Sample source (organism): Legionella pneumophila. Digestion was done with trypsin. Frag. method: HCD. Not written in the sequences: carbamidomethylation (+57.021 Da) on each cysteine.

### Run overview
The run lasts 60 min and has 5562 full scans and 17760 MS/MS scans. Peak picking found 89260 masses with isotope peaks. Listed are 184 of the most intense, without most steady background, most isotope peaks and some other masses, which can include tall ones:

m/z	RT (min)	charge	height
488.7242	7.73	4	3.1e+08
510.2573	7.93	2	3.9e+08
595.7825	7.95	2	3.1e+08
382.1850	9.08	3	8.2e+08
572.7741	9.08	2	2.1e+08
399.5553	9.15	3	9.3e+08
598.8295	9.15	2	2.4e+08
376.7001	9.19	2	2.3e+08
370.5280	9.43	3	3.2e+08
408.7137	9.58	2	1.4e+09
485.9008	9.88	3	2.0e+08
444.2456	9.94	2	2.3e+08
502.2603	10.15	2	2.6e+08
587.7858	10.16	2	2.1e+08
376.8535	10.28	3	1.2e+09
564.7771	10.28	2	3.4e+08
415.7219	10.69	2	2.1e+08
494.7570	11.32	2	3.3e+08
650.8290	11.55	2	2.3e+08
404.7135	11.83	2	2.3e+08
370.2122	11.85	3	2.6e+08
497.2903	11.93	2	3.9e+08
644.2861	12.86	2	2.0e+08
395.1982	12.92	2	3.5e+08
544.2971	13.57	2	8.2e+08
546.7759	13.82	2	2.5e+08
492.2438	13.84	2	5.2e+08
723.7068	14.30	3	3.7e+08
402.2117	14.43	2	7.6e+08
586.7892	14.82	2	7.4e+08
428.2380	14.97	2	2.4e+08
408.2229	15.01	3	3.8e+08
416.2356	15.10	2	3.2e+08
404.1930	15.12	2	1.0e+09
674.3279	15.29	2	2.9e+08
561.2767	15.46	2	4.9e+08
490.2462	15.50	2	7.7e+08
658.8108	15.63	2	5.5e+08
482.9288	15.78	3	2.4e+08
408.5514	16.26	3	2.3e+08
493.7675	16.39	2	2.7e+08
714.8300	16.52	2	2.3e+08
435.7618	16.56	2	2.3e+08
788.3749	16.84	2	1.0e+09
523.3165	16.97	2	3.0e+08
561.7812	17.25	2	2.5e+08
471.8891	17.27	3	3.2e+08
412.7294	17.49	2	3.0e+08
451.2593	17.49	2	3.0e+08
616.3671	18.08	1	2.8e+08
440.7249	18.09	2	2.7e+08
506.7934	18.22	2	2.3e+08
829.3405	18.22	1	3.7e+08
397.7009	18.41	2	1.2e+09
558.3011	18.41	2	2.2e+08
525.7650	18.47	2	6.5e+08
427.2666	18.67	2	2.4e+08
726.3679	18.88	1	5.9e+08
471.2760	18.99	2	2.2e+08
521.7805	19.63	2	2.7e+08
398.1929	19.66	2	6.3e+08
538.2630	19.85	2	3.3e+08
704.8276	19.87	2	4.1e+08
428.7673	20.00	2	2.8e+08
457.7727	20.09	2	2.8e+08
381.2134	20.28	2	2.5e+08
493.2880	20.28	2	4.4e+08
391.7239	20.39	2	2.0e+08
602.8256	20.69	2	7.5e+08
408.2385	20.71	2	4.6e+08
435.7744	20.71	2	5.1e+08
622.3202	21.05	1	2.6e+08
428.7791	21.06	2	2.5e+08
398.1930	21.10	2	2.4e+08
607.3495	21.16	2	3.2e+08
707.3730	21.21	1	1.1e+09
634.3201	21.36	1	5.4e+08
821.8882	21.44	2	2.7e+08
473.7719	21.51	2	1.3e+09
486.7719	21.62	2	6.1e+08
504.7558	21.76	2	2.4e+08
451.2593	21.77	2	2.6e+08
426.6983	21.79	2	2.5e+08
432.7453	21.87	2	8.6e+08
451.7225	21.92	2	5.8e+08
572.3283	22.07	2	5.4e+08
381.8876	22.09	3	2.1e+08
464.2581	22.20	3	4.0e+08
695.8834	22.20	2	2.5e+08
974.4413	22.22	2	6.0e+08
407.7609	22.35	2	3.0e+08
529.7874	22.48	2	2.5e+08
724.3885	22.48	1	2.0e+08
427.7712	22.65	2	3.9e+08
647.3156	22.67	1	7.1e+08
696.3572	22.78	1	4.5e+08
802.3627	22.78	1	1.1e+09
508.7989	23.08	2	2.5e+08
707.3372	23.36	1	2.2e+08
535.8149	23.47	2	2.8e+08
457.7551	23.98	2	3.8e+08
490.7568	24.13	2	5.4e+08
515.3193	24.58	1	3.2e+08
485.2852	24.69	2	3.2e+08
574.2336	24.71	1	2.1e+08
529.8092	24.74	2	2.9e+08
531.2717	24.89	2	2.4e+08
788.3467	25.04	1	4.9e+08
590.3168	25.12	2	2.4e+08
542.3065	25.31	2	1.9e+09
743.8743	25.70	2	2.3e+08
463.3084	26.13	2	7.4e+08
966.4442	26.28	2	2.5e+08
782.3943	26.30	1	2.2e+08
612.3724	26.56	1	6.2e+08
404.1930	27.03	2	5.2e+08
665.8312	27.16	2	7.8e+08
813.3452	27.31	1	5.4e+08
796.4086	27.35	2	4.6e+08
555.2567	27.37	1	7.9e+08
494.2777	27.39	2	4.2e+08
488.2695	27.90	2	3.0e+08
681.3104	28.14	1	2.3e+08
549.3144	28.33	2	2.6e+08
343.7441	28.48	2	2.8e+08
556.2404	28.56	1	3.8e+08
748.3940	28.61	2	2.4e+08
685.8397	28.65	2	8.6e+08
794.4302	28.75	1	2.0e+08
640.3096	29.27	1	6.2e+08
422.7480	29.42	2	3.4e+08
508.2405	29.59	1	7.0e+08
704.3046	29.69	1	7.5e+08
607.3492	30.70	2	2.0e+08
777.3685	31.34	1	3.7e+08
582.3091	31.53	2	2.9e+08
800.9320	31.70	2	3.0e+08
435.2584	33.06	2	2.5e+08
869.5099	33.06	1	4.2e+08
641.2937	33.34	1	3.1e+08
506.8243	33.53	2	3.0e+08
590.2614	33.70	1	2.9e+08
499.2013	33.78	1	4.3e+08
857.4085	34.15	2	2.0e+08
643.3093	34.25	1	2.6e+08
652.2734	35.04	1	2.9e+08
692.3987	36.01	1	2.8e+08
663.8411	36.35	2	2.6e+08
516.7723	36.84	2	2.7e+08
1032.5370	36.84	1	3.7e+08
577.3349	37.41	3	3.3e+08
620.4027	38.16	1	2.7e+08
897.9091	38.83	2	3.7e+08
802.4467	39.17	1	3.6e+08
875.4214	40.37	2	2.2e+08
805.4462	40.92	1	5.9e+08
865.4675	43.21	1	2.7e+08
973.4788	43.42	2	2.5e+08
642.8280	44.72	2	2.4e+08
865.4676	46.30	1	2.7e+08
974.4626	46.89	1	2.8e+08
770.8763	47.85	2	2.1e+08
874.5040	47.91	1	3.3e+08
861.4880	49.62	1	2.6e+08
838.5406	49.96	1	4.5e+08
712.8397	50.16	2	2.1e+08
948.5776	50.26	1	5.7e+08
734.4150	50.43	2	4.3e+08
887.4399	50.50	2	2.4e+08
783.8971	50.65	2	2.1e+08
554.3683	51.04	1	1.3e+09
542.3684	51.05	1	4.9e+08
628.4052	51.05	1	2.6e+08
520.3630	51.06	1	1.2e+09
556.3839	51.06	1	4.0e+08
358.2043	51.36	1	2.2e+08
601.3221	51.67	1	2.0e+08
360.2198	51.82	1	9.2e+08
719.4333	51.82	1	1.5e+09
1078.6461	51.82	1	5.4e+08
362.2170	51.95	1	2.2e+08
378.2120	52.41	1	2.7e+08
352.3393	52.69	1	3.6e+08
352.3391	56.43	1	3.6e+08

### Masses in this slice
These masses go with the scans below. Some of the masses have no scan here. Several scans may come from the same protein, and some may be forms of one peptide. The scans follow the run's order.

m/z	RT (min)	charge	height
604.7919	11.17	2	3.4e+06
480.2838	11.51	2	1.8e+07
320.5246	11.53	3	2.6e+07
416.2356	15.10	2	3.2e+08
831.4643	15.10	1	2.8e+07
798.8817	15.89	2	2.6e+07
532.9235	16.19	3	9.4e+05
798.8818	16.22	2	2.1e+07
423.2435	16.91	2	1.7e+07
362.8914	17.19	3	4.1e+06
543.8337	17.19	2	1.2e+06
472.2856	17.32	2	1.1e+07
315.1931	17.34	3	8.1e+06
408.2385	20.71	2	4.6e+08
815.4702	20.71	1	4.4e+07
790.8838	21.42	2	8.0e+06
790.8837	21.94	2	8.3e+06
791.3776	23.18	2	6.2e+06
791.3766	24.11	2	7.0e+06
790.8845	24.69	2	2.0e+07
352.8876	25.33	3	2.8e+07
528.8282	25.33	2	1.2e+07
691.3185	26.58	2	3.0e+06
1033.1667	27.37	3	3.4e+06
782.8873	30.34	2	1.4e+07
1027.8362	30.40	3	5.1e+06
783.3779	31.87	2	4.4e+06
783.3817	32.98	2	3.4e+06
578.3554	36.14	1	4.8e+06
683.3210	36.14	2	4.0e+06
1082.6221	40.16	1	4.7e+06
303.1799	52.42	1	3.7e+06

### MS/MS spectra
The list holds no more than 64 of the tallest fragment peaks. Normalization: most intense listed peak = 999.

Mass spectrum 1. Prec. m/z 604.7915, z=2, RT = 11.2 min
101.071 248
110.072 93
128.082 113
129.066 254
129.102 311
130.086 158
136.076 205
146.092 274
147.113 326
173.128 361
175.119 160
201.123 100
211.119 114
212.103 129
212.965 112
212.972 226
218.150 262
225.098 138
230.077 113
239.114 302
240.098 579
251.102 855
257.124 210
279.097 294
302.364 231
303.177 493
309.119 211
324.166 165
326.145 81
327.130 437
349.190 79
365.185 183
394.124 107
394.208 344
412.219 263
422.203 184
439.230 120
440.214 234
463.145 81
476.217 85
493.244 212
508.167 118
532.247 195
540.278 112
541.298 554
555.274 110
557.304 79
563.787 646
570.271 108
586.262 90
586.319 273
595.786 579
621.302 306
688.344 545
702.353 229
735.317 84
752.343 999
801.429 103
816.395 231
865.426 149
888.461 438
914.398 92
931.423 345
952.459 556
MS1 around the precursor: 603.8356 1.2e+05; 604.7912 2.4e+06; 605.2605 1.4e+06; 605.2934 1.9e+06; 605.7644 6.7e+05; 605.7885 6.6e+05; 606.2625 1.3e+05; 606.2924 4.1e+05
Candidates:
1. QQSIMQQM[Oxidation]AK 0.99
From: DUF945 domain-containing protein (JBJ86_08235, A0AAN5T1A0)
Ion assignments:
- 101.071: a1
- 129.102: y1-H2O
- 130.086: y1-NH3
- 147.113: y1
- 201.123: y2-NH3
- 218.150: y2
- 239.114: b2-H2O
- 240.098: b2-NH3
- 257.124: b2
- 326.145: b3-H2O
- 327.130: b3-NH3
- 365.185: y3
- 439.230: b4-H2O
- 440.214: b4-NH3
- 476.217: y4-NH3
- 493.244: y4
- 532.247: y9-NH3++
- 557.304: y5-CH4SO
- 570.271: b5-H2O
- 595.786: precursor-H2O++
- 621.302: y5
- 688.344: y6-CH4SO
- 735.317: y6-NH3
- 752.343: y6
- 801.429: y7-CH4SO
- 865.426: y7
- 888.461: y8-CH4SO
- 952.459: y8

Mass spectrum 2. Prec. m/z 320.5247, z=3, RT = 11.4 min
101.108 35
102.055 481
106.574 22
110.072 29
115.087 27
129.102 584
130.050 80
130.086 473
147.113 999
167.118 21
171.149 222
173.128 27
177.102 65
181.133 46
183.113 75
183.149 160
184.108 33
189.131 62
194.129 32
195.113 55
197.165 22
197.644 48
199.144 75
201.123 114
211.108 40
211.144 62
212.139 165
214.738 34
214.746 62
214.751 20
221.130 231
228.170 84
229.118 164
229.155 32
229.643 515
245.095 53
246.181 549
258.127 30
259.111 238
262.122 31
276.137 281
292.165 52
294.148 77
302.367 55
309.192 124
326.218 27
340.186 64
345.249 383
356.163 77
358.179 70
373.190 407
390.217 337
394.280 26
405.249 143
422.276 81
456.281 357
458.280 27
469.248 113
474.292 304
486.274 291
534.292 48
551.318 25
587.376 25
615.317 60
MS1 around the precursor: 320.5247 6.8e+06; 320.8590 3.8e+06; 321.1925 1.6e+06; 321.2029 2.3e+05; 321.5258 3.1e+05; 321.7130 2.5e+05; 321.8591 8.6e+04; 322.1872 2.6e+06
Candidates:
1. KM[Oxidation]PIEVVK 0.99
From: DUF945 domain-containing protein (JBJ86_08235, A0AAN5T1A0)
Ion assignments:
- 101.108: a1
- 102.055: E immonium
- 129.102: y1-H2O
- 130.086: y1-NH3
- 147.113: y1
- 171.149: int VV-CO
- 173.128: y3++
- 183.149: int PI-CO
- 199.144: int VV
- 201.123: int EV-CO
- 211.108: int EV-H2O
- 211.144: int PI
- 212.139: b2-CH4SO
- 228.170: y2-H2O
- 229.118: int EV
- 229.155: y2-NH3
- 245.095: int M[Oxidation]P
- 246.181: y2
- 258.127: b2-H2O
- 259.111: b2-NH3
- 276.137: b2
- 309.192: b3-CH4SO
- 340.186: int PIE
- 345.249: y3
- 356.163: b3-NH3
- 358.179: int M[Oxidation]PI
- 373.190: b3
- 422.276: b4-CH4SO
- 456.281: y4-H2O
- 458.280: a4
- 469.248: b4-NH3
- 474.292: y4
- 486.274: b4
- 551.318: b5-CH4SO
- 587.376: y5
- 615.317: b5

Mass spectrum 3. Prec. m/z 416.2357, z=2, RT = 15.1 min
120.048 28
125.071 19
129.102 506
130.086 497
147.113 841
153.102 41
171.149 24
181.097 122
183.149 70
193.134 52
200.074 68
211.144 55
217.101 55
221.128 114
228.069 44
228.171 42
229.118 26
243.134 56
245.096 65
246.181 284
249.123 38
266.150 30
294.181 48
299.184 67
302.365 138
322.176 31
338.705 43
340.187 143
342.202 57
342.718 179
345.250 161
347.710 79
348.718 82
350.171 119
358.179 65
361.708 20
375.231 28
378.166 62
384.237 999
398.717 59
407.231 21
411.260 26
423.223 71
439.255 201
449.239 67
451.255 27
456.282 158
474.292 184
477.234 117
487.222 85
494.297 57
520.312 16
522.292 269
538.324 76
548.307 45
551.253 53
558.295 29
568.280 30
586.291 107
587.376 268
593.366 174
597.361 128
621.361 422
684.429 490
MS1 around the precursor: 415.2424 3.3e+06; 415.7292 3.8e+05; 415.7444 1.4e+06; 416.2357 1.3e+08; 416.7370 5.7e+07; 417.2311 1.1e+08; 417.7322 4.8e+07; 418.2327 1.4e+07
Against scan 2, the neutral mass is about 128.10 Da lighter. Shared peaks include that scan's y1, y2, y3, y4 and y5. Moved by the same mass: that scan's b3 to 245.096 (b2 here), b4 to 358.179 (b3 here), b5 to 487.222 (b4 here).
Candidates:
1. M[Oxidation]PIEVVK 0.99
From: DUF945 domain-containing protein (JBJ86_08235, A0AAN5T1A0)
Ion assignments:
- 120.048: a1
- 129.102: y1-H2O
- 130.086: y1-NH3
- 147.113: y1
- 181.097: b2-CH4SO
- 183.149: int PI-CO
- 211.144: int PI
- 217.101: a2
- 228.171: y2-H2O
- 229.118: int EV
- 243.134: int IE
- 245.096: b2
- 246.181: y2
- 294.181: b3-CH4SO
- 322.176: int PIE-H2O
- 340.187: int PIE
- 342.202: int IEV
- 342.718: y6++
- 345.250: y3
- 358.179: b3
- 384.237: precursor-CH4SO++
- 407.231: precursor-H2O++
- 423.223: b4-CH4SO
- 439.255: int PIEV
- 456.282: y4-H2O
- 474.292: y4
- 487.222: b4
- 522.292: b5-CH4SO
- 538.324: int PIEVV
- 558.295: a5
- 568.280: b5-H2O
- 586.291: b5
- 587.376: y5
- 621.361: b6-CH4SO
- 684.429: y6

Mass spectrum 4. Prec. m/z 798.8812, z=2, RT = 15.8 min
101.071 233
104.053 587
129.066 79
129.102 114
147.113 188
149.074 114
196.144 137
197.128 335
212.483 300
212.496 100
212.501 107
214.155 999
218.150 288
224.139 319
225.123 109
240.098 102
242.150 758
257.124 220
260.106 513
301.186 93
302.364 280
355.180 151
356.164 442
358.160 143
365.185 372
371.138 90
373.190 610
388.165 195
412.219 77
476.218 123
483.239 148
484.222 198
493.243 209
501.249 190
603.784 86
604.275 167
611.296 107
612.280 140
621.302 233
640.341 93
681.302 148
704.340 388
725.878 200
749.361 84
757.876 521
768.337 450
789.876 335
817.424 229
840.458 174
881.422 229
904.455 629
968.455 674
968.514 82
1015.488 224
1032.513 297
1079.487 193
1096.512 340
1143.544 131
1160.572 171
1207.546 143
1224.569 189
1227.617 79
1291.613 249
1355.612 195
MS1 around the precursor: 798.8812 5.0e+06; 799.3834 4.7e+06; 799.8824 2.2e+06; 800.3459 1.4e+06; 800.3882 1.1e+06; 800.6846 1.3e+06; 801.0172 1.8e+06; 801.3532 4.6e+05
Compared with scan 1, this peptide measures about 388.18 Da heavier. The peaks in common include scan 1's y1, y2, y3, y4 and y5.
Candidates:
1. QLMQQSIM[Oxidation]QQM[Oxidation]AK 0.99
From: DUF945 domain-containing protein (JBJ86_08235, A0AAN5T1A0)
Ion assignments:
- 101.071: a1
- 104.053: M immonium
- 129.102: y1-H2O
- 147.113: y1
- 214.155: a2
- 218.150: y2
- 224.139: b2-H2O
- 225.123: b2-NH3
- 242.150: b2
- 257.124: int QQ
- 260.106: int MQ
- 301.186: y3-CH4SO
- 355.180: b3-H2O
- 356.164: b3-NH3
- 365.185: y3
- 373.190: b3
- 388.165: int MQQ
- 476.218: y4-NH3
- 483.239: b4-H2O
- 484.222: b4-NH3
- 493.243: y4
- 501.249: b4
- 603.784: y10-H2O++
- 604.275: y5-NH3
- 611.296: b5-H2O
- 612.280: b5-NH3
- 621.302: y5
- 704.340: y6-CH4SO
- 768.337: y6
- 789.876: precursor-H2O++
- 817.424: y7-CH4SO
- 881.422: y7
- 904.455: y8-CH4SO
- 968.455: y8
- 1032.513: y9-CH4SO
- 1079.487: y9-NH3
- 1096.512: y9
- 1160.572: y10-CH4SO
- 1207.546: y10-NH3
- 1224.569: y10
- 1291.613: y11-CH4SO
- 1355.612: y11

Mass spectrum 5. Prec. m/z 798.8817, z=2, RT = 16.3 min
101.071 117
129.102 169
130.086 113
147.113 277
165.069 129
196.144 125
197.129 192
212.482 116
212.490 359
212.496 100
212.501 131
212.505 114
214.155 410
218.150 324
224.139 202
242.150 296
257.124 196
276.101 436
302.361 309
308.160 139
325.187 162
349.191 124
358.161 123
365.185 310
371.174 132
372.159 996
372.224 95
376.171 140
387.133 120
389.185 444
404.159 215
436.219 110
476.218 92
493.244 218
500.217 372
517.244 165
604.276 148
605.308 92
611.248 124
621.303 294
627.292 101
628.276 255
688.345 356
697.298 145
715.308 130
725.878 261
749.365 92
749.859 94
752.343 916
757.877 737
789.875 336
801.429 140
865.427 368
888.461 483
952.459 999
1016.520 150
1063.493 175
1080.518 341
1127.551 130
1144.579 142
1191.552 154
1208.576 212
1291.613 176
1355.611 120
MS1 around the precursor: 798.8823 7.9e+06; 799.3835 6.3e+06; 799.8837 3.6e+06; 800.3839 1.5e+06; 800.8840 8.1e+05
The same precursor as scan 4. A modification may sit on another residue here, which would move the fragments between the two sites. Shared peaks include scan 4's b2, y1, y2, y3, y4, y5 and y11.
Candidates:
1. QLM[Oxidation]QQSIMQQM[Oxidation]AK 0.99
From: DUF945 domain-containing protein (JBJ86_08235, A0AAN5T1A0)
Ion assignments:
- 101.071: a1
- 129.102: y1-H2O
- 130.086: y1-NH3
- 147.113: y1
- 214.155: a2
- 218.150: y2
- 224.139: b2-H2O
- 242.150: b2
- 257.124: int QQ
- 276.101: int M[Oxidation]Q
- 325.187: b3-CH4SO
- 365.185: y3
- 371.174: b3-H2O
- 372.159: b3-NH3
- 389.185: b3
- 404.159: int M[Oxidation]QQ
- 476.218: y4-NH3
- 493.244: y4
- 500.217: b4-NH3
- 517.244: b4
- 604.276: y5-NH3
- 621.303: y5
- 627.292: b5-H2O
- 628.276: b5-NH3
- 688.345: y6-CH4SO
- 715.308: b6-NH3
- 752.343: y6
- 789.875: precursor-H2O++
- 801.429: y7-CH4SO
- 865.427: y7
- 888.461: y8-CH4SO
- 952.459: y8
- 1016.520: y9-CH4SO
- 1063.493: y9-NH3
- 1080.518: y9
- 1144.579: y10-CH4SO
- 1191.552: y10-NH3
- 1208.576: y10
- 1291.613: y11-CH4SO
- 1355.611: y11

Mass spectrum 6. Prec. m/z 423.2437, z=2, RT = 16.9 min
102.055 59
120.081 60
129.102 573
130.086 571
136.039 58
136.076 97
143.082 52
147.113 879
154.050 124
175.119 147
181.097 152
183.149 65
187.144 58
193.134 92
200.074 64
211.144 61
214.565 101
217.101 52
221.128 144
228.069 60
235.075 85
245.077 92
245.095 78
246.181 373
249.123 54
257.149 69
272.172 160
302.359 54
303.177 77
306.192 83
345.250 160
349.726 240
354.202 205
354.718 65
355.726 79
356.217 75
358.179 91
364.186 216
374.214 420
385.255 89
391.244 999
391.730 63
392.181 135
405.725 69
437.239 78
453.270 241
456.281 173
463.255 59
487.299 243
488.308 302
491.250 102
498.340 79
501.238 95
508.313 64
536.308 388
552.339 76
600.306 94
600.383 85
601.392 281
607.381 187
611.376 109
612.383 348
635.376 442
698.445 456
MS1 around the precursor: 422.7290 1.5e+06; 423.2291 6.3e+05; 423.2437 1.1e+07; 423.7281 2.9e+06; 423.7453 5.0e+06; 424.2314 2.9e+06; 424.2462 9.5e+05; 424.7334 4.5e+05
Compared with scan 3, the neutral mass is about 14.02 Da heavier. The peaks in common include scan 3's b2, b3, y1, y2 and y3. Shifted by that mass: scan 3's b4 to 501.238, b5 to 600.306, y4 to 488.308, y5 to 601.392, y6 to 698.445.
Candidates:
1. M[Oxidation]PIE[Methyl]VVK 0.90
From: DUF945 domain-containing protein (JBJ86_08235, A0AAN5T1A0)
Ion assignments:
- 129.102: y1-H2O
- 130.086: y1-NH3
- 147.113: y1
- 181.097: b2-CH4SO
- 217.101: a2
- 245.095: b2
- 246.181: y2
- 345.250: y3
- 349.726: y6++
- 354.202: int PIE[Methyl]
- 356.217: int IE[Methyl]V
- 358.179: b3
- 391.244: precursor-CH4SO++
- 437.239: b4-CH4SO
- 453.270: int PIE[Methyl]V
- 488.308: y4
- 501.238: b4
- 536.308: b5-CH4SO
- 552.339: int PIE[Methyl]VV
- 600.306: b5
- 601.392: y5
- 635.376: b6-CH4SO
- 698.445: y6

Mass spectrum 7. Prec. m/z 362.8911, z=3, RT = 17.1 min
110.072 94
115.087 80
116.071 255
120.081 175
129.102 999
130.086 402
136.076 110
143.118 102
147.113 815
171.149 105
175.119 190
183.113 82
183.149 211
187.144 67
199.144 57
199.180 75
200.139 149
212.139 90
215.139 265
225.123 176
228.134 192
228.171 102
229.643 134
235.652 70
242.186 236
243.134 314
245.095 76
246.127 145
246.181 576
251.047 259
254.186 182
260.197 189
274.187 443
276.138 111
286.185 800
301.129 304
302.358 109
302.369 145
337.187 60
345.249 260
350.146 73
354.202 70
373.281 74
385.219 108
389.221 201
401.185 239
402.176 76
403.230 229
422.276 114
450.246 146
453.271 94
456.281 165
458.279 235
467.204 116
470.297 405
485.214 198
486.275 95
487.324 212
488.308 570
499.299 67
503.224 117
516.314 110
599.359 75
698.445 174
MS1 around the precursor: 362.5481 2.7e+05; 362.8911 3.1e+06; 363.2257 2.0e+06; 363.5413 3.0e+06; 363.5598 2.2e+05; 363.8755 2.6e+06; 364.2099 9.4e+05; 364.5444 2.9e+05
Against scan 6, the neutral mass is about 241.18 Da heavier. Shared peaks include that scan's y1, y2, y3, y4 and y6. Moved by the same mass: scan 6's b2 to 486.275 (b4 here), b3 to 599.359 (b5 here).
Candidates:
1. LKM[Oxidation]PIE[Methyl]VVK 0.90
From: DUF945 domain-containing protein (JBJ86_08235, A0AAN5T1A0)
Ion assignments:
- 129.102: y1-H2O
- 130.086: y1-NH3
- 147.113: y1
- 228.171: y2-H2O
- 235.652: y4-H2O++
- 242.186: b2
- 246.181: y2
- 345.249: y3
- 354.202: int PIE[Methyl]
- 389.221: b3
- 422.276: b4-CH4SO
- 453.271: int PIE[Methyl]V
- 458.279: a4
- 470.297: y4-H2O
- 486.275: b4
- 488.308: y4
- 599.359: b5
- 698.445: y6

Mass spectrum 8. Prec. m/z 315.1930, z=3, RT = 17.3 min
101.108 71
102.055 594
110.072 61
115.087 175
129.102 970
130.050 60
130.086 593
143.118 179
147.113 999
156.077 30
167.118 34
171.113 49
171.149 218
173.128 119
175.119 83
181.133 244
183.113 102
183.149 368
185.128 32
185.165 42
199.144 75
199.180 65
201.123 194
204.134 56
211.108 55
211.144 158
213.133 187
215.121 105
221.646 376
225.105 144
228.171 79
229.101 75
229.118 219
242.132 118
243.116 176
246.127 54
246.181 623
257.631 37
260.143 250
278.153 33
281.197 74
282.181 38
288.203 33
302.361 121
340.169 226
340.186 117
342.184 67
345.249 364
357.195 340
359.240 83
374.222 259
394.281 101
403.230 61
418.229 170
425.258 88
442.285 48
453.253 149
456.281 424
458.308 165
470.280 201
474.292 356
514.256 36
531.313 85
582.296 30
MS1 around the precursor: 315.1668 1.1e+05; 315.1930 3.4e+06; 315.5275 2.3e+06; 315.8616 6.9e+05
Against scan 2, this peptide measures about 16.00 Da lighter. The peaks in common include that scan's y1, y2, y3, y3++ and y4. Moved by the same mass: scan 2's b2 to 260.143, b3 to 357.195, b4 to 470.280.
Candidates:
1. KMPIEVVK 0.99
From: DUF945 domain-containing protein (JBJ86_08235, A0AAN5T1A0)
Ion assignments:
- 101.108: a1
- 102.055: E immonium
- 129.102: y1-H2O
- 130.086: y1-NH3
- 147.113: y1
- 171.149: int VV-CO
- 173.128: y3++
- 183.149: int PI-CO
- 199.144: int VV
- 201.123: int EV-CO
- 211.108: int EV-H2O
- 211.144: int PI
- 228.171: y2-H2O
- 229.101: int MP
- 229.118: int EV
- 242.132: b2-H2O
- 243.116: b2-NH3
- 246.181: y2
- 260.143: b2
- 340.169: b3-NH3
- 340.186: int PIE
- 342.184: int MPI
- 345.249: y3
- 357.195: b3
- 442.285: a4
- 453.253: b4-NH3
- 456.281: y4-H2O
- 470.280: b4
- 474.292: y4
- 582.296: b5-NH3

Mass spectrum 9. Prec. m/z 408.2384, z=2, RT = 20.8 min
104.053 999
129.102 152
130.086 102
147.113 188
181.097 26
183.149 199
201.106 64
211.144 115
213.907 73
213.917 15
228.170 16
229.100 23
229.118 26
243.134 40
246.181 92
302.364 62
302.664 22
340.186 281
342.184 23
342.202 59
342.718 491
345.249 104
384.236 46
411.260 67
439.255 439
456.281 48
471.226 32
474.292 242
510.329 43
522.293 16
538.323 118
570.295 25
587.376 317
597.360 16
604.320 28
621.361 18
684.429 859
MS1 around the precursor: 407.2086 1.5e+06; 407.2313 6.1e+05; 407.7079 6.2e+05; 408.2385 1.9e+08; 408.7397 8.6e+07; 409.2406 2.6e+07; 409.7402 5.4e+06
Relative to scan 3, the neutral mass is about 15.99 Da lighter. Recurring here: that scan's y1, y2, y3, y4, y5, y6 and y6++. Shifted by that mass: scan 3's b2 to 229.100, b3 to 342.184, b4 to 471.226, b5 to 570.295.
Candidates:
1. MPIEVVK 0.99
From: DUF945 domain-containing protein (JBJ86_08235, A0AAN5T1A0)
Ion assignments:
- 104.053: M immonium
- 129.102: y1-H2O
- 130.086: y1-NH3
- 147.113: y1
- 183.149: int PI-CO
- 201.106: a2
- 211.144: int PI
- 228.170: y2-H2O
- 229.100: b2
- 229.118: int EV
- 243.134: int IE
- 246.181: y2
- 340.186: int PIE
- 342.184: b3
- 342.202: int IEV
- 342.718: y6++
- 345.249: y3
- 439.255: int PIEV
- 456.281: y4-H2O
- 471.226: b4
- 474.292: y4
- 538.323: int PIEVV
- 570.295: b5
- 587.376: y5
- 684.429: y6

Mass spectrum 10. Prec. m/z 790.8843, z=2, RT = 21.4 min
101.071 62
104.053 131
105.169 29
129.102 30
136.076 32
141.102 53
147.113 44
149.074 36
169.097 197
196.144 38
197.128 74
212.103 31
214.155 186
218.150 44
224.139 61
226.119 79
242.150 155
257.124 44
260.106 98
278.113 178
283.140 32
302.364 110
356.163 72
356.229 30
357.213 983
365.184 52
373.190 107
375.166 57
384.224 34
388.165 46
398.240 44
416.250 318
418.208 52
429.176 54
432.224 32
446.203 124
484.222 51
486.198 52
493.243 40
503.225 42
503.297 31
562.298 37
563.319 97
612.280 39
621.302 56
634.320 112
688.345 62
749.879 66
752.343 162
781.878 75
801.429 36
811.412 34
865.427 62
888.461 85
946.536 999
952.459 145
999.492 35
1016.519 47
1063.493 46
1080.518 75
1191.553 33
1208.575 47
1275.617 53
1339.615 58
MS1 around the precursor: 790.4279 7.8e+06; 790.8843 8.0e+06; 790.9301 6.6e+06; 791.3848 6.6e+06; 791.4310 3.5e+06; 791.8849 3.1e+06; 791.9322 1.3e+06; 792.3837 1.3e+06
Compared with scan 4, this peptide measures about 15.99 Da lighter. Recurring here: that scan's b2, b3, y1, y2, y3, y4 and y5. Moved by the same mass: scan 4's y6 to 752.343, y7 to 865.427, y8 to 952.459, y9 to 1080.518, y10 to 1208.575.
Candidates:
1. QLMQQSIMQQM[Oxidation]AK 0.99
From: DUF945 domain-containing protein (JBJ86_08235, A0AAN5T1A0)
Ion assignments:
- 101.071: a1
- 104.053: M immonium
- 129.102: y1-H2O
- 147.113: y1
- 214.155: a2
- 218.150: y2
- 224.139: b2-H2O
- 242.150: b2
- 356.163: b3-NH3
- 365.184: y3
- 373.190: b3
- 388.165: int MQQ
- 484.222: b4-NH3
- 493.243: y4
- 612.280: b5-NH3
- 621.302: y5
- 688.345: y6-CH4SO
- 752.343: y6
- 781.878: precursor-H2O++
- 801.429: y7-CH4SO
- 811.412: b7-H2O
- 865.427: y7
- 888.461: y8-CH4SO
- 952.459: y8
- 1016.519: y9-CH4SO
- 1063.493: y9-NH3
- 1080.518: y9
- 1191.553: y10-NH3
- 1208.575: y10
- 1275.617: y11-CH4SO
- 1339.615: y11

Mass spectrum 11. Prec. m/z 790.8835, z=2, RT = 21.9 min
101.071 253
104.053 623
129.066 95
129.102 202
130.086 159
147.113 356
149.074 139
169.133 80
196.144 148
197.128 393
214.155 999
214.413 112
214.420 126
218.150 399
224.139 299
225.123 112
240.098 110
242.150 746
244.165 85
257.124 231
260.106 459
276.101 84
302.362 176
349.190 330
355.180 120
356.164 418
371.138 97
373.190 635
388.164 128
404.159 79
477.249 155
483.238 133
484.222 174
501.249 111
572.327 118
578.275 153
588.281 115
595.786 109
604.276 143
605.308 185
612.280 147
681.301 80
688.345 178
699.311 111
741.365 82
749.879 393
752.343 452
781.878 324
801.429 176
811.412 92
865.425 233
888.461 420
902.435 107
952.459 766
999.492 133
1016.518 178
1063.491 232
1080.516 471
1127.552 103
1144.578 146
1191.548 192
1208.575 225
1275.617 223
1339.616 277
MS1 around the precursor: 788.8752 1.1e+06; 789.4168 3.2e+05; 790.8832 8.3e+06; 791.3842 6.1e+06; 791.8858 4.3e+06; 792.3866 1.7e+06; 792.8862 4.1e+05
Same precursor as scan 10. A modification may sit on another residue here, which would move the fragments between the two sites. Recurring here: scan 10's y1, y2, y6, y7, y8, y9, y10 and y11.
Candidates:
1. QLMQQSIM[Oxidation]QQMAK 0.99
From: DUF945 domain-containing protein (JBJ86_08235, A0AAN5T1A0)
Ion assignments:
- 101.071: a1
- 104.053: M immonium
- 129.102: y1-H2O
- 130.086: y1-NH3
- 147.113: y1
- 214.155: a2
- 218.150: y2
- 224.139: b2-H2O
- 225.123: b2-NH3
- 242.150: b2
- 257.124: int QQ
- 260.106: int MQ
- 276.101: int M[Oxidation]Q
- 349.190: y3
- 355.180: b3-H2O
- 356.164: b3-NH3
- 373.190: b3
- 388.164: int MQQ
- 404.159: int M[Oxidation]QQ
- 477.249: y4
- 483.238: b4-H2O
- 484.222: b4-NH3
- 501.249: b4
- 588.281: y5-NH3
- 595.786: y10-H2O++
- 605.308: y5
- 612.280: b5-NH3
- 688.345: y6-CH4SO
- 699.311: b6-NH3
- 752.343: y6
- 781.878: precursor-H2O++
- 801.429: y7-CH4SO
- 811.412: b7-H2O
- 865.425: y7
- 888.461: y8-CH4SO
- 952.459: y8
- 1016.518: y9-CH4SO
- 1063.491: y9-NH3
- 1080.516: y9
- 1144.578: y10-CH4SO
- 1191.548: y10-NH3
- 1208.575: y10
- 1275.617: y11-CH4SO
- 1339.616: y11

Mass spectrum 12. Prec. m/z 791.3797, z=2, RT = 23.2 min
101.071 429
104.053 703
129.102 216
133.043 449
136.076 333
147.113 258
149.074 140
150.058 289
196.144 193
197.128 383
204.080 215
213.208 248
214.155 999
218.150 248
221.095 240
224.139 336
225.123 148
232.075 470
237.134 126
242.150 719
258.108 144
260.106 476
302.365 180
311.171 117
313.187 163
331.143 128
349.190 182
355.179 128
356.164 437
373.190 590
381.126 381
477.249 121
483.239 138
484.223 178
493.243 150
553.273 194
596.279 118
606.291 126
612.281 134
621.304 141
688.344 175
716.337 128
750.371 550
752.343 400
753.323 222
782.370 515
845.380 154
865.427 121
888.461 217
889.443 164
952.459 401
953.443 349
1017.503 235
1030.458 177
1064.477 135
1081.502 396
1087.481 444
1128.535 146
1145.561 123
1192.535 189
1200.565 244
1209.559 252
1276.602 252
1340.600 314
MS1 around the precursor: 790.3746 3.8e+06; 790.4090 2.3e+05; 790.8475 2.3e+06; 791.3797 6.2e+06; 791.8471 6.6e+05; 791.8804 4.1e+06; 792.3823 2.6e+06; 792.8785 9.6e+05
Compared with scan 10, the neutral mass is about 0.99 Da heavier. Recurring here: scan 10's b2, b3, y1 and y2. Moved by the same mass: scan 10's y6 to 753.323, y8 to 953.443, y9 to 1081.502, y10 to 1209.559, y11 to 1340.600.
Candidates:
1. QLMQQSIM[Oxidation]Q[Deamidated]QMAK 0.80
2. QLMQQ[Deamidated]SIM[Oxidation]QQMAK 0.15
From: DUF945 domain-containing protein (JBJ86_08235, A0AAN5T1A0)
Ion assignments under the best match:
- 101.071: a1
- 104.053: M immonium
- 129.102: y1-H2O
- 147.113: y1
- 214.155: a2
- 218.150: y2
- 224.139: b2-H2O
- 225.123: b2-NH3
- 242.150: b2
- 258.108: int Q[Deamidated]Q
- 260.106: int MQ
- 331.143: int QMA
- 349.190: y3
- 355.179: b3-H2O
- 356.164: b3-NH3
- 373.190: b3
- 477.249: y4
- 483.239: b4-H2O
- 484.223: b4-NH3
- 596.279: y10-H2O++
- 606.291: y5
- 612.281: b5-NH3
- 688.344: a6
- 716.337: b6
- 753.323: y6
- 782.370: precursor-H2O++
- 889.443: y8-CH4SO
- 953.443: y8
- 1017.503: y9-CH4SO
- 1064.477: y9-NH3
- 1081.502: y9
- 1087.481: b9-H2O
- 1145.561: y10-CH4SO
- 1192.535: y10-NH3
- 1209.559: y10
- 1276.602: y11-CH4SO
- 1340.600: y11

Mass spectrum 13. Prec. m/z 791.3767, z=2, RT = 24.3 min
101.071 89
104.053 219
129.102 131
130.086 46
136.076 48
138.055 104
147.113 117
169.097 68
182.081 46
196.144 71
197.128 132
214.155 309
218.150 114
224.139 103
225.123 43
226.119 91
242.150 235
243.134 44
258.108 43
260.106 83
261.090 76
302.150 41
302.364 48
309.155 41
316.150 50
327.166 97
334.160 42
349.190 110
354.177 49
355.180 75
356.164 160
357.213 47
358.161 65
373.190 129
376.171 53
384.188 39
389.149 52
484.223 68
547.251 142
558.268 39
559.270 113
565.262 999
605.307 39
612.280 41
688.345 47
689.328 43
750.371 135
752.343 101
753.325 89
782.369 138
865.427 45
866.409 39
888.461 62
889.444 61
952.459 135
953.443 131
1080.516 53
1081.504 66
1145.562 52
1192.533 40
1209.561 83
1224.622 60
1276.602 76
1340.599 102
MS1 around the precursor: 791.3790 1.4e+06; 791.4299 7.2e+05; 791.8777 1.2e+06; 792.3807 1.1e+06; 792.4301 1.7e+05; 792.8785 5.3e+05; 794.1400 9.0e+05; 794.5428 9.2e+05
Against scan 10, this peptide measures about 0.98 Da heavier. Recurring here: scan 10's b2, b3, y1, y2, y6, y7 and y8. Moved by the same mass: scan 10's y9 to 1081.504, y10 to 1209.561, y11 to 1340.599.
Candidates:
1. QLMQQ[Deamidated]SIM[Oxidation]QQMAK 0.75
2. QLMQ[Deamidated]QSIM[Oxidation]QQMAK 0.15
From: DUF945 domain-containing protein (JBJ86_08235, A0AAN5T1A0)
Ion assignments under the best match:
- 101.071: a1
- 104.053: M immonium
- 129.102: y1-H2O
- 130.086: y1-NH3
- 147.113: y1
- 214.155: a2
- 218.150: y2
- 224.139: b2-H2O
- 225.123: b2-NH3
- 242.150: b2
- 258.108: int QQ[Deamidated]
- 260.106: int MQ
- 349.190: y3
- 355.180: b3-H2O
- 356.164: b3-NH3
- 373.190: b3
- 389.149: int MQQ[Deamidated]
- 484.223: b4-NH3
- 605.307: y5
- 612.280: b5-H2O
- 688.345: y6-CH4SO
- 752.343: y6
- 782.369: precursor-H2O++
- 865.427: y7
- 888.461: y8-CH4SO
- 952.459: y8
- 1081.504: y9
- 1145.562: y10-CH4SO
- 1192.533: y10-NH3
- 1209.561: y10
- 1276.602: y11-CH4SO
- 1340.599: y11

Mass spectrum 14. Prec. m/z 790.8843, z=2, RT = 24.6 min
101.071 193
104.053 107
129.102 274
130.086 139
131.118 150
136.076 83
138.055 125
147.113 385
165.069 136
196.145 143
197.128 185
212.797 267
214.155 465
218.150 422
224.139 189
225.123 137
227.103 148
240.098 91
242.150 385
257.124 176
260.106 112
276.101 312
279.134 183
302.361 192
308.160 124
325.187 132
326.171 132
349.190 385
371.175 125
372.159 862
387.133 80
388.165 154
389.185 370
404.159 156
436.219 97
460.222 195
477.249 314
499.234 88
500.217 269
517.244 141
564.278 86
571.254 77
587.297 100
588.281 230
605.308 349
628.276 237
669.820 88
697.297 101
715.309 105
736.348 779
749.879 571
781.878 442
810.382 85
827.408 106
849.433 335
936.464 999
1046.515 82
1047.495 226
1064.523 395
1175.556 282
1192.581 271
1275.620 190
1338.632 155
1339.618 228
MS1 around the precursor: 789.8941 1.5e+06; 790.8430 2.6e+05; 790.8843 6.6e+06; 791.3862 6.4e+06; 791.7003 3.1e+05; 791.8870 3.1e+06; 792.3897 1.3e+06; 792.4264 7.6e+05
The same precursor as scan 10, but 3 min later. A modification may sit on another residue here, which would move the fragments between the two sites. Recurring here: that scan's b2, y1, y2 and y11.
Candidates:
1. QLM[Oxidation]QQSIMQQMAK 0.99
From: DUF945 domain-containing protein (JBJ86_08235, A0AAN5T1A0)
Ion assignments:
- 101.071: a1
- 104.053: M immonium
- 129.102: y1-H2O
- 130.086: y1-NH3
- 147.113: y1
- 214.155: a2
- 218.150: y2
- 224.139: b2-H2O
- 225.123: b2-NH3
- 242.150: b2
- 257.124: int QQ
- 260.106: int MQ
- 276.101: int M[Oxidation]Q
- 325.187: b3-CH4SO
- 349.190: y3
- 371.175: b3-H2O
- 372.159: b3-NH3
- 388.165: int MQQ
- 389.185: b3
- 404.159: int M[Oxidation]QQ
- 460.222: y4-NH3
- 477.249: y4
- 499.234: b4-H2O
- 500.217: b4-NH3
- 517.244: b4
- 588.281: y5-NH3
- 605.308: y5
- 628.276: b5-NH3
- 715.309: b6-NH3
- 736.348: y6
- 781.878: precursor-H2O++
- 827.408: b7-H2O
- 849.433: y7
- 936.464: y8
- 1046.515: y9-H2O
- 1047.495: y9-NH3
- 1064.523: y9
- 1175.556: y10-NH3
- 1192.581: y10
- 1275.620: y11-CH4SO
- 1339.618: y11

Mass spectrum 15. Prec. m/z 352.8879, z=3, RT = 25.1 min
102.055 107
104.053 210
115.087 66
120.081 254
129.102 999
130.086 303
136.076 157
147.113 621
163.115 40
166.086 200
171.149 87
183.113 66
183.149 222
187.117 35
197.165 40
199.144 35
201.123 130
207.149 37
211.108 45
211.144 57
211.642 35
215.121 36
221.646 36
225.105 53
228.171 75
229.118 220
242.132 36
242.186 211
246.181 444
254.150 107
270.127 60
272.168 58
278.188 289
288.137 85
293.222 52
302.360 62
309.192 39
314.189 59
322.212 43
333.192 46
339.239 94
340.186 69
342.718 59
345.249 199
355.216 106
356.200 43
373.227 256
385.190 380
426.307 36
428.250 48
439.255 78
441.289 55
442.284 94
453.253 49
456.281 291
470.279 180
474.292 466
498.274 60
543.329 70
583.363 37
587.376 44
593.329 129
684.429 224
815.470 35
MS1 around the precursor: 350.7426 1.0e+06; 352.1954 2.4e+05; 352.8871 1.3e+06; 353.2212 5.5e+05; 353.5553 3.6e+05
Against scan 8, the neutral mass is about 113.08 Da heavier. Recurring here: scan 8's y1, y2, y3 and y4. Shifted by that mass: that scan's b2 to 373.227 (b3 here), b3 to 470.279 (b4 here), b4 to 583.363 (b5 here).
Candidates:
1. LKMPIEVVK 0.99
From: DUF945 domain-containing protein (JBJ86_08235, A0AAN5T1A0)
Ion assignments:
- 102.055: E immonium
- 104.053: M immonium
- 129.102: y1-H2O
- 130.086: y1-NH3
- 147.113: y1
- 171.149: int VV-CO
- 183.149: int PI-CO
- 187.117: b3++
- 199.144: int VV
- 201.123: int EV-CO
- 211.108: int EV-H2O
- 211.144: int PI
- 228.171: y2-H2O
- 229.118: int EV
- 242.186: b2
- 246.181: y2
- 340.186: int PIE
- 342.718: y6++
- 345.249: y3
- 355.216: b3-H2O
- 356.200: b3-NH3
- 373.227: b3
- 439.255: int PIEV
- 442.284: a4
- 453.253: b4-NH3
- 456.281: y4-H2O
- 470.279: b4
- 474.292: y4
- 583.363: b5
- 587.376: y5
- 684.429: y6
- 815.470: y7

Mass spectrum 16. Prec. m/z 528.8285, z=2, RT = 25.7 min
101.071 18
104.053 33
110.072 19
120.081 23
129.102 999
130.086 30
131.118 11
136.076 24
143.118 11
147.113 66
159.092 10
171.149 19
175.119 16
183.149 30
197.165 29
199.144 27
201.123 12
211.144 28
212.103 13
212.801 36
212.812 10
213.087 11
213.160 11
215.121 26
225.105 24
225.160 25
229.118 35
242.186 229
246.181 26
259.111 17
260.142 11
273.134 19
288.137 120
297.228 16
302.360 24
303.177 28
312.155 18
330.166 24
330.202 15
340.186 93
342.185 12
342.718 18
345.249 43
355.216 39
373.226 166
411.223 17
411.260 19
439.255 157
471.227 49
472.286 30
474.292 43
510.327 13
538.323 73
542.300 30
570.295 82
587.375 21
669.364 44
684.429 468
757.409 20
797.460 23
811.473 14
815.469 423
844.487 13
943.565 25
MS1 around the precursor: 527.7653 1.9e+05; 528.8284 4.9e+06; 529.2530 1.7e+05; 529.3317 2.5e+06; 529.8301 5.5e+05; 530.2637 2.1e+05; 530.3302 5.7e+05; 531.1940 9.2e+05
Same neutral mass as scan 15, at another charge. Shared peaks include that scan's y1, y2, y3, y4, y5, y6, y6++ and y7.
Candidates:
1. LKMPIEVVK 0.99
From: DUF945 domain-containing protein (JBJ86_08235, A0AAN5T1A0)
Ion assignments:
- 104.053: M immonium
- 129.102: y1-H2O
- 130.086: y1-NH3
- 147.113: y1
- 171.149: int VV-CO
- 183.149: int PI-CO
- 199.144: int VV
- 201.123: int EV-CO
- 211.144: int PI
- 225.160: b2-NH3
- 229.118: int EV
- 242.186: b2
- 246.181: y2
- 260.142: int KM
- 340.186: int PIE
- 342.185: int MPI
- 342.718: y6++
- 345.249: y3
- 355.216: b3-H2O
- 373.226: b3
- 439.255: int PIEV
- 471.227: int MPIE
- 472.286: y8++
- 474.292: y4
- 538.323: int PIEVV
- 587.375: y5
- 684.429: y6
- 797.460: y7-H2O
- 811.473: b7
- 815.469: y7
- 943.565: y8

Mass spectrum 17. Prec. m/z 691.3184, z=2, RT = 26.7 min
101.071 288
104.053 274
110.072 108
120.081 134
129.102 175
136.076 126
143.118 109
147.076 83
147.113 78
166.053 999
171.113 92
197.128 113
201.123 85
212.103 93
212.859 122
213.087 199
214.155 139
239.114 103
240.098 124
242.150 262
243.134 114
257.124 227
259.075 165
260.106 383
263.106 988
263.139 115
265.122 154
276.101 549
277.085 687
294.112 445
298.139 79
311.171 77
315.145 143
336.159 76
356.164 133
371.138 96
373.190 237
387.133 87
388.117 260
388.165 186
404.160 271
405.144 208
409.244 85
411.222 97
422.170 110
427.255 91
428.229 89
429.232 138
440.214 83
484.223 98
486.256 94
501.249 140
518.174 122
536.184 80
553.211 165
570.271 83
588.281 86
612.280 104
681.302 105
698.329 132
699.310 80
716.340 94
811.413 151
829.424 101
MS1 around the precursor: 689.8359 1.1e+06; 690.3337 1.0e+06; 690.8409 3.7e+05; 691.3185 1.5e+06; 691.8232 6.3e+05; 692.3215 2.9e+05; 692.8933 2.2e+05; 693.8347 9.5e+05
Relative to scan 11, the neutral mass is about 199.13 Da lighter. Shared peaks include scan 11's b2, b3 and b4. Shifted by that mass: that scan's y6 to 553.211 (y4 here).
Candidates:
1. QLMQQSIMQQM[Oxidation] 0.99
From: DUF945 domain-containing protein (JBJ86_08235, A0AAN5T1A0)
Ion assignments:
- 101.071: a1
- 104.053: M immonium
- 166.053: y1
- 201.123: int SI
- 214.155: a2
- 242.150: b2
- 257.124: int QQ
- 260.106: int MQ
- 276.101: y2-H2O
- 277.085: y2-NH3
- 294.112: y2
- 356.164: b3-NH3
- 373.190: b3
- 388.165: int MQQ
- 404.160: y3-H2O
- 405.144: y3-NH3
- 422.170: y3
- 484.223: b4-NH3
- 501.249: b4
- 536.184: y4-NH3
- 553.211: y4
- 612.280: b5-NH3
- 698.329: b6-H2O
- 699.310: b6-NH3
- 716.340: b6
- 811.413: b7-H2O
- 829.424: b7

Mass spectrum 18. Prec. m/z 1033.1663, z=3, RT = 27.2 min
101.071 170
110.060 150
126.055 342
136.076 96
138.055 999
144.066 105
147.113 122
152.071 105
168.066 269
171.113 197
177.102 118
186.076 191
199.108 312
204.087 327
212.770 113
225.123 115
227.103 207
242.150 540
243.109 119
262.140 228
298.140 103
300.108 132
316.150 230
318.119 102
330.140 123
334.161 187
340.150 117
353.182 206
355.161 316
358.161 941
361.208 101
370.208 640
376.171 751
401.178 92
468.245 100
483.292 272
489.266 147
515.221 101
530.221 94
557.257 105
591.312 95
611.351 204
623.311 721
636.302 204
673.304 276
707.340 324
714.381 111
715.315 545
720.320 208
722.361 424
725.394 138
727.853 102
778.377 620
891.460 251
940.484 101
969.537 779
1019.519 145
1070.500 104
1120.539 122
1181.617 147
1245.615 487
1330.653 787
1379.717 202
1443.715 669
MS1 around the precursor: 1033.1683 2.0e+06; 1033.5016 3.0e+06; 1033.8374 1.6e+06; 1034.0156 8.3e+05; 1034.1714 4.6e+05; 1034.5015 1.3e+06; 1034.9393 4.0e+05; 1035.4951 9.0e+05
Candidates:
1. IQQLQNSQGQSNQAEPTPEQIAAM[Oxidation]QVDK 0.99
From: DUF945 domain-containing protein (JBJ86_08235, A0AAN5T1A0)
Ion assignments:
- 101.071: Q immonium
- 147.113: y1
- 225.123: b2-NH3
- 242.150: b2
- 262.140: y2
- 298.140: int AEP
- 330.140: int QNS
- 353.182: b3-NH3
- 355.161: int PEQ
- 361.208: y3
- 370.208: b3
- 401.178: int SQGQ
- 468.245: int PEQI
- 483.292: b4
- 489.266: y4
- 591.312: y11-CH4SO++
- 611.351: b5
- 623.311: y11++
- 636.302: y5
- 707.340: y6
- 714.381: y7-CH4SO
- 722.361: y13++
- 725.394: b6
- 778.377: y7
- 891.460: y8
- 940.484: b8
- 1019.519: y9
- 1070.500: y20-H2O++
- 1181.617: y11-CH4SO
- 1245.615: y11
- 1379.717: y13-CH4SO
- 1443.715: y13

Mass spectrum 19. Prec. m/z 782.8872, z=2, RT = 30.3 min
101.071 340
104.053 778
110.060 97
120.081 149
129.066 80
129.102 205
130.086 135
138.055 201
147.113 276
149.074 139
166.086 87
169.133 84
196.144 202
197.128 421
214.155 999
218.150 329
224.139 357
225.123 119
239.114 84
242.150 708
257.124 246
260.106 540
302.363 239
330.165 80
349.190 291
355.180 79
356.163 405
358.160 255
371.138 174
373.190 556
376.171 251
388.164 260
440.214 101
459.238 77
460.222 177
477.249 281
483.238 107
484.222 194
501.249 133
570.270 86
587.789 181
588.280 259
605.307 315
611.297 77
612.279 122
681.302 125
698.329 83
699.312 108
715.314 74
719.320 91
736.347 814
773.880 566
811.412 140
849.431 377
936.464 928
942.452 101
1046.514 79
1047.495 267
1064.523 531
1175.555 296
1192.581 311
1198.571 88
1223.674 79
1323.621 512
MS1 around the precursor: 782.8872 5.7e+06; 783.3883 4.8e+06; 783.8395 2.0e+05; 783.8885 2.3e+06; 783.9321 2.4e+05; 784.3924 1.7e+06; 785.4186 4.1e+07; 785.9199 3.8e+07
Against scan 11, the neutral mass is about 15.99 Da lighter. Recurring here: scan 11's b2, b3, b4, y1, y2, y3, y4 and y5. Moved by the same mass: scan 11's y6 to 736.347, y7 to 849.431, y8 to 936.464, y9 to 1064.523, y10 to 1192.581.
Candidates:
1. QLMQQSIMQQMAK 0.99
From: DUF945 domain-containing protein (JBJ86_08235, A0AAN5T1A0)
Ion assignments:
- 101.071: a1
- 104.053: M immonium
- 129.102: y1-H2O
- 130.086: y1-NH3
- 147.113: y1
- 214.155: a2
- 218.150: y2
- 224.139: b2-H2O
- 225.123: b2-NH3
- 242.150: b2
- 257.124: int QQ
- 260.106: int MQ
- 349.190: y3
- 355.180: b3-H2O
- 356.163: b3-NH3
- 373.190: b3
- 388.164: int MQQ
- 459.238: y4-H2O
- 460.222: y4-NH3
- 477.249: y4
- 483.238: b4-H2O
- 484.222: b4-NH3
- 501.249: b4
- 587.789: y10-H2O++
- 588.280: y5-NH3
- 605.307: y5
- 611.297: b5-H2O
- 612.279: b5-NH3
- 698.329: b6-H2O
- 699.312: b6-NH3
- 719.320: y6-NH3
- 736.347: y6
- 773.880: precursor-H2O++
- 811.412: b7-H2O
- 849.431: y7
- 936.464: y8
- 942.452: b8-H2O
- 1046.514: y9-H2O
- 1047.495: y9-NH3
- 1064.523: y9
- 1175.555: y10-NH3
- 1192.581: y10
- 1198.571: b10-H2O
- 1323.621: y11

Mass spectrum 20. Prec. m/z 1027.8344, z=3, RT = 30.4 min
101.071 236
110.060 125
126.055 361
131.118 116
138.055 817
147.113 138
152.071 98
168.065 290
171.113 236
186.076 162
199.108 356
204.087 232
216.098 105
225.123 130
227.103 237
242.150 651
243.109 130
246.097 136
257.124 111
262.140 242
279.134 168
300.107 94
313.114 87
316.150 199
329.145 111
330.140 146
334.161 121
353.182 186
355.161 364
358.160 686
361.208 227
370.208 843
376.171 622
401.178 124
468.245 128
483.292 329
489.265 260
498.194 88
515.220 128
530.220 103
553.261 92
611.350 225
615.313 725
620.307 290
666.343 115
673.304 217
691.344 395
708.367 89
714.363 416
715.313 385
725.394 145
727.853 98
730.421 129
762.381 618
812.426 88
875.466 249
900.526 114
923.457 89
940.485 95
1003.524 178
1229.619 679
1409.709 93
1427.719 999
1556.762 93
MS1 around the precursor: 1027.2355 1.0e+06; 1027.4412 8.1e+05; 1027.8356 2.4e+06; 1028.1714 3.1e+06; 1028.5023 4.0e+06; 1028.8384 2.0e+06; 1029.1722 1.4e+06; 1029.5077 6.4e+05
Relative to scan 18, this peptide measures about 16.00 Da lighter. The peaks in common include that scan's b4, b5, b6, b8, y1, y2, y3 and y4. Shifted by that mass: scan 18's y5 to 620.307, y6 to 691.344, y7 to 762.381, y8 to 875.466, y9 to 1003.524.
Candidates:
1. IQQLQNSQGQSNQAEPTPEQIAAMQVDK 0.99
From: DUF945 domain-containing protein (JBJ86_08235, A0AAN5T1A0)
Ion assignments:
- 101.071: Q immonium
- 147.113: y1
- 171.113: int PT-CO
- 199.108: int PT
- 216.098: int SQ
- 225.123: b2-NH3
- 227.103: int EP
- 242.150: b2
- 243.109: int QN
- 257.124: int QQ
- 262.140: y2
- 329.145: int QAE
- 330.140: int QNS
- 353.182: b3-NH3
- 355.161: int PEQ
- 361.208: y3
- 370.208: b3
- 401.178: int SQGQ
- 468.245: int PEQI
- 483.292: b4
- 489.265: y4
- 553.261: int PTPEQ
- 611.350: b5
- 615.313: y11++
- 620.307: y5
- 666.343: int PTPEQI
- 691.344: y6
- 708.367: b6-NH3
- 714.363: y13++
- 725.394: b6
- 762.381: y7
- 812.426: b7
- 875.466: y8
- 923.457: b8-NH3
- 940.485: b8
- 1003.524: y9
- 1229.619: y11
- 1409.709: y13-H2O
- 1427.719: y13
- 1556.762: y14

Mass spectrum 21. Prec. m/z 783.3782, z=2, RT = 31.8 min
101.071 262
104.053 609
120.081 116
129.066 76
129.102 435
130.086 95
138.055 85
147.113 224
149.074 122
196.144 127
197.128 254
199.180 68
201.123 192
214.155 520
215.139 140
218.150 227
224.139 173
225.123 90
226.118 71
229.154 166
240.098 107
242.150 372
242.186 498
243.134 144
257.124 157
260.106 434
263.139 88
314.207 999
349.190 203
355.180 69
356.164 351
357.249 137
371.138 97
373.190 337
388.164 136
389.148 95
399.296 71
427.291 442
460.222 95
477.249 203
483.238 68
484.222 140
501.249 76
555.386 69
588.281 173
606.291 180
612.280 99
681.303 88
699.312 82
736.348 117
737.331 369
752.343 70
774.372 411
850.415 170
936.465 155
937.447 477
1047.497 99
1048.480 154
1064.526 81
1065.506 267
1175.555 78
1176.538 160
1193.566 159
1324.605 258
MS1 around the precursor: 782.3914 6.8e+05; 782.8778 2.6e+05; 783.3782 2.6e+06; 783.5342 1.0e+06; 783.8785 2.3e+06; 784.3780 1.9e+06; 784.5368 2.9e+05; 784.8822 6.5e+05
Against scan 19, the neutral mass is about 0.98 Da heavier. The peaks in common include scan 19's b2, b3, b4, y1, y2, y3 and y4. Shifted by that mass: scan 19's y5 to 606.291, y6 to 737.331, y7 to 850.415, y8 to 937.447, y9 to 1065.506.
Candidates:
1. QLMQQSIMQ[Deamidated]QMAK 0.98
From: DUF945 domain-containing protein (JBJ86_08235, A0AAN5T1A0)
Ion assignments:
- 101.071: a1
- 104.053: M immonium
- 129.102: y1-H2O
- 130.086: y1-NH3
- 147.113: y1
- 201.123: y2-NH3
- 214.155: a2
- 218.150: y2
- 224.139: b2-H2O
- 225.123: b2-NH3
- 242.150: b2
- 257.124: int QQ
- 260.106: int MQ
- 349.190: y3
- 355.180: b3-H2O
- 356.164: b3-NH3
- 373.190: b3
- 388.164: int MQQ
- 389.148: int MQ[Deamidated]Q
- 460.222: y4-NH3
- 477.249: y4
- 483.238: b4-H2O
- 484.222: b4-NH3
- 501.249: b4
- 588.281: y10-H2O++
- 606.291: y5
- 612.280: b5-NH3
- 699.312: b6-NH3
- 737.331: y6
- 774.372: precursor-H2O++
- 850.415: y7
- 937.447: y8
- 1047.497: y9-H2O
- 1048.480: y9-NH3
- 1065.506: y9
- 1175.555: y10-H2O
- 1176.538: y10-NH3
- 1193.566: y10
- 1324.605: y11

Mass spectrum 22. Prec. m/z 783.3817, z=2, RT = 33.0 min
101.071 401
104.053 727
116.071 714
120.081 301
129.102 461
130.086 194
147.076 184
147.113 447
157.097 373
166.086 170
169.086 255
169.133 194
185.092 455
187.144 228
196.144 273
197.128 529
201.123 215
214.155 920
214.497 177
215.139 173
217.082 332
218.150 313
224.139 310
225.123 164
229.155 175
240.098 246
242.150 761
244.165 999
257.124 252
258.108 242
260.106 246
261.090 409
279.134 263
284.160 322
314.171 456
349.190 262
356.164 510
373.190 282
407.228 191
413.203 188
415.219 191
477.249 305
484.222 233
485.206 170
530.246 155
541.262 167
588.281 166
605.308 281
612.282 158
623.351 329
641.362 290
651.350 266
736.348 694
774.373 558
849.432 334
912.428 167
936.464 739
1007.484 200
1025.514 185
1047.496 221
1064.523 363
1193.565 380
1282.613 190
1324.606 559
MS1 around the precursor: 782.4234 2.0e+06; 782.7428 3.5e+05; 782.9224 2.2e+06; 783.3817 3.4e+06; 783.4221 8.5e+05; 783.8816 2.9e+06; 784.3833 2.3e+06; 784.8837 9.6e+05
Same precursor as scan 21. A modification may sit on another residue here, which would move the fragments between the two sites. The peaks in common include scan 21's b2, b3, y1, y2, y3, y4, y10 and y11.
Candidates:
1. QLMQ[Deamidated]QSIMQQMAK 0.99
From: DUF945 domain-containing protein (JBJ86_08235, A0AAN5T1A0)
Ion assignments:
- 101.071: a1
- 104.053: M immonium
- 129.102: y1-H2O
- 130.086: y1-NH3
- 147.113: y1
- 201.123: y2-NH3
- 214.155: a2
- 218.150: y2
- 224.139: b2-H2O
- 225.123: b2-NH3
- 242.150: b2
- 257.124: int QQ
- 258.108: int Q[Deamidated]Q
- 260.106: int MQ
- 261.090: int MQ[Deamidated]
- 349.190: y3
- 356.164: b3-NH3
- 373.190: b3
- 477.249: y4
- 484.222: b4-H2O
- 485.206: b4-NH3
- 588.281: y5-NH3
- 605.308: y5
- 612.282: b5-H2O
- 736.348: y6
- 774.373: precursor-H2O++
- 849.432: y7
- 936.464: y8
- 1047.496: y9-NH3
- 1064.523: y9
- 1193.565: y10
- 1324.606: y11

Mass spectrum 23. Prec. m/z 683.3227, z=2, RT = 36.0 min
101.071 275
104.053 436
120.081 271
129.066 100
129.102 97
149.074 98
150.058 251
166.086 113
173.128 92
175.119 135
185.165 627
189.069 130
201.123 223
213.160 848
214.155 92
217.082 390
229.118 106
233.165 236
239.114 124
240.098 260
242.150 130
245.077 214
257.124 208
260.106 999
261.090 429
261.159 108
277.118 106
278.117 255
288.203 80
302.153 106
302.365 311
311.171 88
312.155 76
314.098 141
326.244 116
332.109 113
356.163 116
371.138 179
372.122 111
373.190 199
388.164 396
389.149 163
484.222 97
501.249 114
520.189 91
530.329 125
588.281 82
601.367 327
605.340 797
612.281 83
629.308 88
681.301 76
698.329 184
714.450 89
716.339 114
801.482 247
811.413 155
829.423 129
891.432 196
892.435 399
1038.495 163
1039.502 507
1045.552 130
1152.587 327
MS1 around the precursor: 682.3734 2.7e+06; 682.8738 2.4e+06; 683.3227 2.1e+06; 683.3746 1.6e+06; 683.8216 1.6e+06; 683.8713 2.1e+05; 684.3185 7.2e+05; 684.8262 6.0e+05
Relative to scan 17, this peptide measures about 15.99 Da lighter. Recurring here: that scan's b2, b3, b4, b6 and b7. Shifted by that mass: that scan's y1 to 150.058, y2 to 278.117.
Candidates:
1. QLMQQSIMQQM 0.99
From: DUF945 domain-containing protein (JBJ86_08235, A0AAN5T1A0)
Ion assignments:
- 101.071: a1
- 104.053: M immonium
- 150.058: y1
- 214.155: a2
- 242.150: b2
- 260.106: y2-H2O
- 261.090: y2-NH3
- 278.117: y2
- 356.163: b3-NH3
- 373.190: b3
- 388.164: y3-H2O
- 389.149: y3-NH3
- 484.222: b4-NH3
- 501.249: b4
- 520.189: y4-NH3
- 612.281: b5-NH3
- 629.308: b5
- 698.329: b6-H2O
- 716.339: b6
- 811.413: b7-H2O
- 829.423: b7

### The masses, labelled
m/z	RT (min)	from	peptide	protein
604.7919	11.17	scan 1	QQSIMQQM[Oxidation]AK	DUF945 domain-containing protein (A0AAN5T1A0)
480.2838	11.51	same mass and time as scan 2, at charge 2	KM[Oxidation]PIEVVK	DUF945 domain-containing protein (A0AAN5T1A0)
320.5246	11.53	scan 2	KM[Oxidation]PIEVVK	DUF945 domain-containing protein (A0AAN5T1A0)
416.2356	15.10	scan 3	M[Oxidation]PIEVVK	DUF945 domain-containing protein (A0AAN5T1A0)
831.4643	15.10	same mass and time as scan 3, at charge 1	M[Oxidation]PIEVVK	DUF945 domain-containing protein (A0AAN5T1A0)
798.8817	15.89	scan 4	QLMQQSIM[Oxidation]QQM[Oxidation]AK	DUF945 domain-containing protein (A0AAN5T1A0)
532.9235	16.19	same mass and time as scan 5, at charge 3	QLM[Oxidation]QQSIMQQM[Oxidation]AK	DUF945 domain-containing protein (A0AAN5T1A0)
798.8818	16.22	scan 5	QLM[Oxidation]QQSIMQQM[Oxidation]AK	DUF945 domain-containing protein (A0AAN5T1A0)
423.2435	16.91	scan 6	M[Oxidation]PIE[Methyl]VVK	DUF945 domain-containing protein (A0AAN5T1A0)
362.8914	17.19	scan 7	LKM[Oxidation]PIE[Methyl]VVK	DUF945 domain-containing protein (A0AAN5T1A0)
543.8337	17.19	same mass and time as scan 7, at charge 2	LKM[Oxidation]PIE[Methyl]VVK	DUF945 domain-containing protein (A0AAN5T1A0)
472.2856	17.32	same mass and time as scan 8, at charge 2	KMPIEVVK	DUF945 domain-containing protein (A0AAN5T1A0)
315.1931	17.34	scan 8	KMPIEVVK	DUF945 domain-containing protein (A0AAN5T1A0)
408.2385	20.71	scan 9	MPIEVVK	DUF945 domain-containing protein (A0AAN5T1A0)
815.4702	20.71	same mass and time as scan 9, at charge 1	MPIEVVK	DUF945 domain-containing protein (A0AAN5T1A0)
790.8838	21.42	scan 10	QLMQQSIMQQM[Oxidation]AK	DUF945 domain-containing protein (A0AAN5T1A0)
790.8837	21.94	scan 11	QLMQQSIM[Oxidation]QQMAK	DUF945 domain-containing protein (A0AAN5T1A0)
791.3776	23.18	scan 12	QLMQQSIM[Oxidation]Q[Deamidated]QMAK (site uncertain)	DUF945 domain-containing protein (A0AAN5T1A0)
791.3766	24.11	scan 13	QLMQQ[Deamidated]SIM[Oxidation]QQMAK (site uncertain)	DUF945 domain-containing protein (A0AAN5T1A0)
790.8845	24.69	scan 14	QLM[Oxidation]QQSIMQQMAK	DUF945 domain-containing protein (A0AAN5T1A0)
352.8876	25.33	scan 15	LKMPIEVVK	DUF945 domain-containing protein (A0AAN5T1A0)
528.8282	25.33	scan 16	LKMPIEVVK	DUF945 domain-containing protein (A0AAN5T1A0)
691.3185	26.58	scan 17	QLMQQSIMQQM[Oxidation]	DUF945 domain-containing protein (A0AAN5T1A0)
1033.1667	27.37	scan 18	IQQLQNSQGQSNQAEPTPEQIAAM[Oxidation]QVDK	DUF945 domain-containing protein (A0AAN5T1A0)
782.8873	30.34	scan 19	QLMQQSIMQQMAK	DUF945 domain-containing protein (A0AAN5T1A0)
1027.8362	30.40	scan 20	IQQLQNSQGQSNQAEPTPEQIAAMQVDK	DUF945 domain-containing protein (A0AAN5T1A0)
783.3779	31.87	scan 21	QLMQQSIMQ[Deamidated]QMAK	DUF945 domain-containing protein (A0AAN5T1A0)
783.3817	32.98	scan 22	QLMQ[Deamidated]QSIMQQMAK	DUF945 domain-containing protein (A0AAN5T1A0)
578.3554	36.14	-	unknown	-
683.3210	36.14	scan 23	QLMQQSIMQQM	DUF945 domain-containing protein (A0AAN5T1A0)
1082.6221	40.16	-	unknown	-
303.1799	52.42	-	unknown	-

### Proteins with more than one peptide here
- Scans 1, 2, 3, 4, 5, 6, 7, 8, 9, 10, 11, 12, 13, 14, 15, 16, 17, 18, 19, 20, 21, 22 and 23: 7 peptides of DUF945 domain-containing protein (JBJ86_08235, A0AAN5T1A0). These scans cover residues 393-414 and 423-450 of its 494 residues.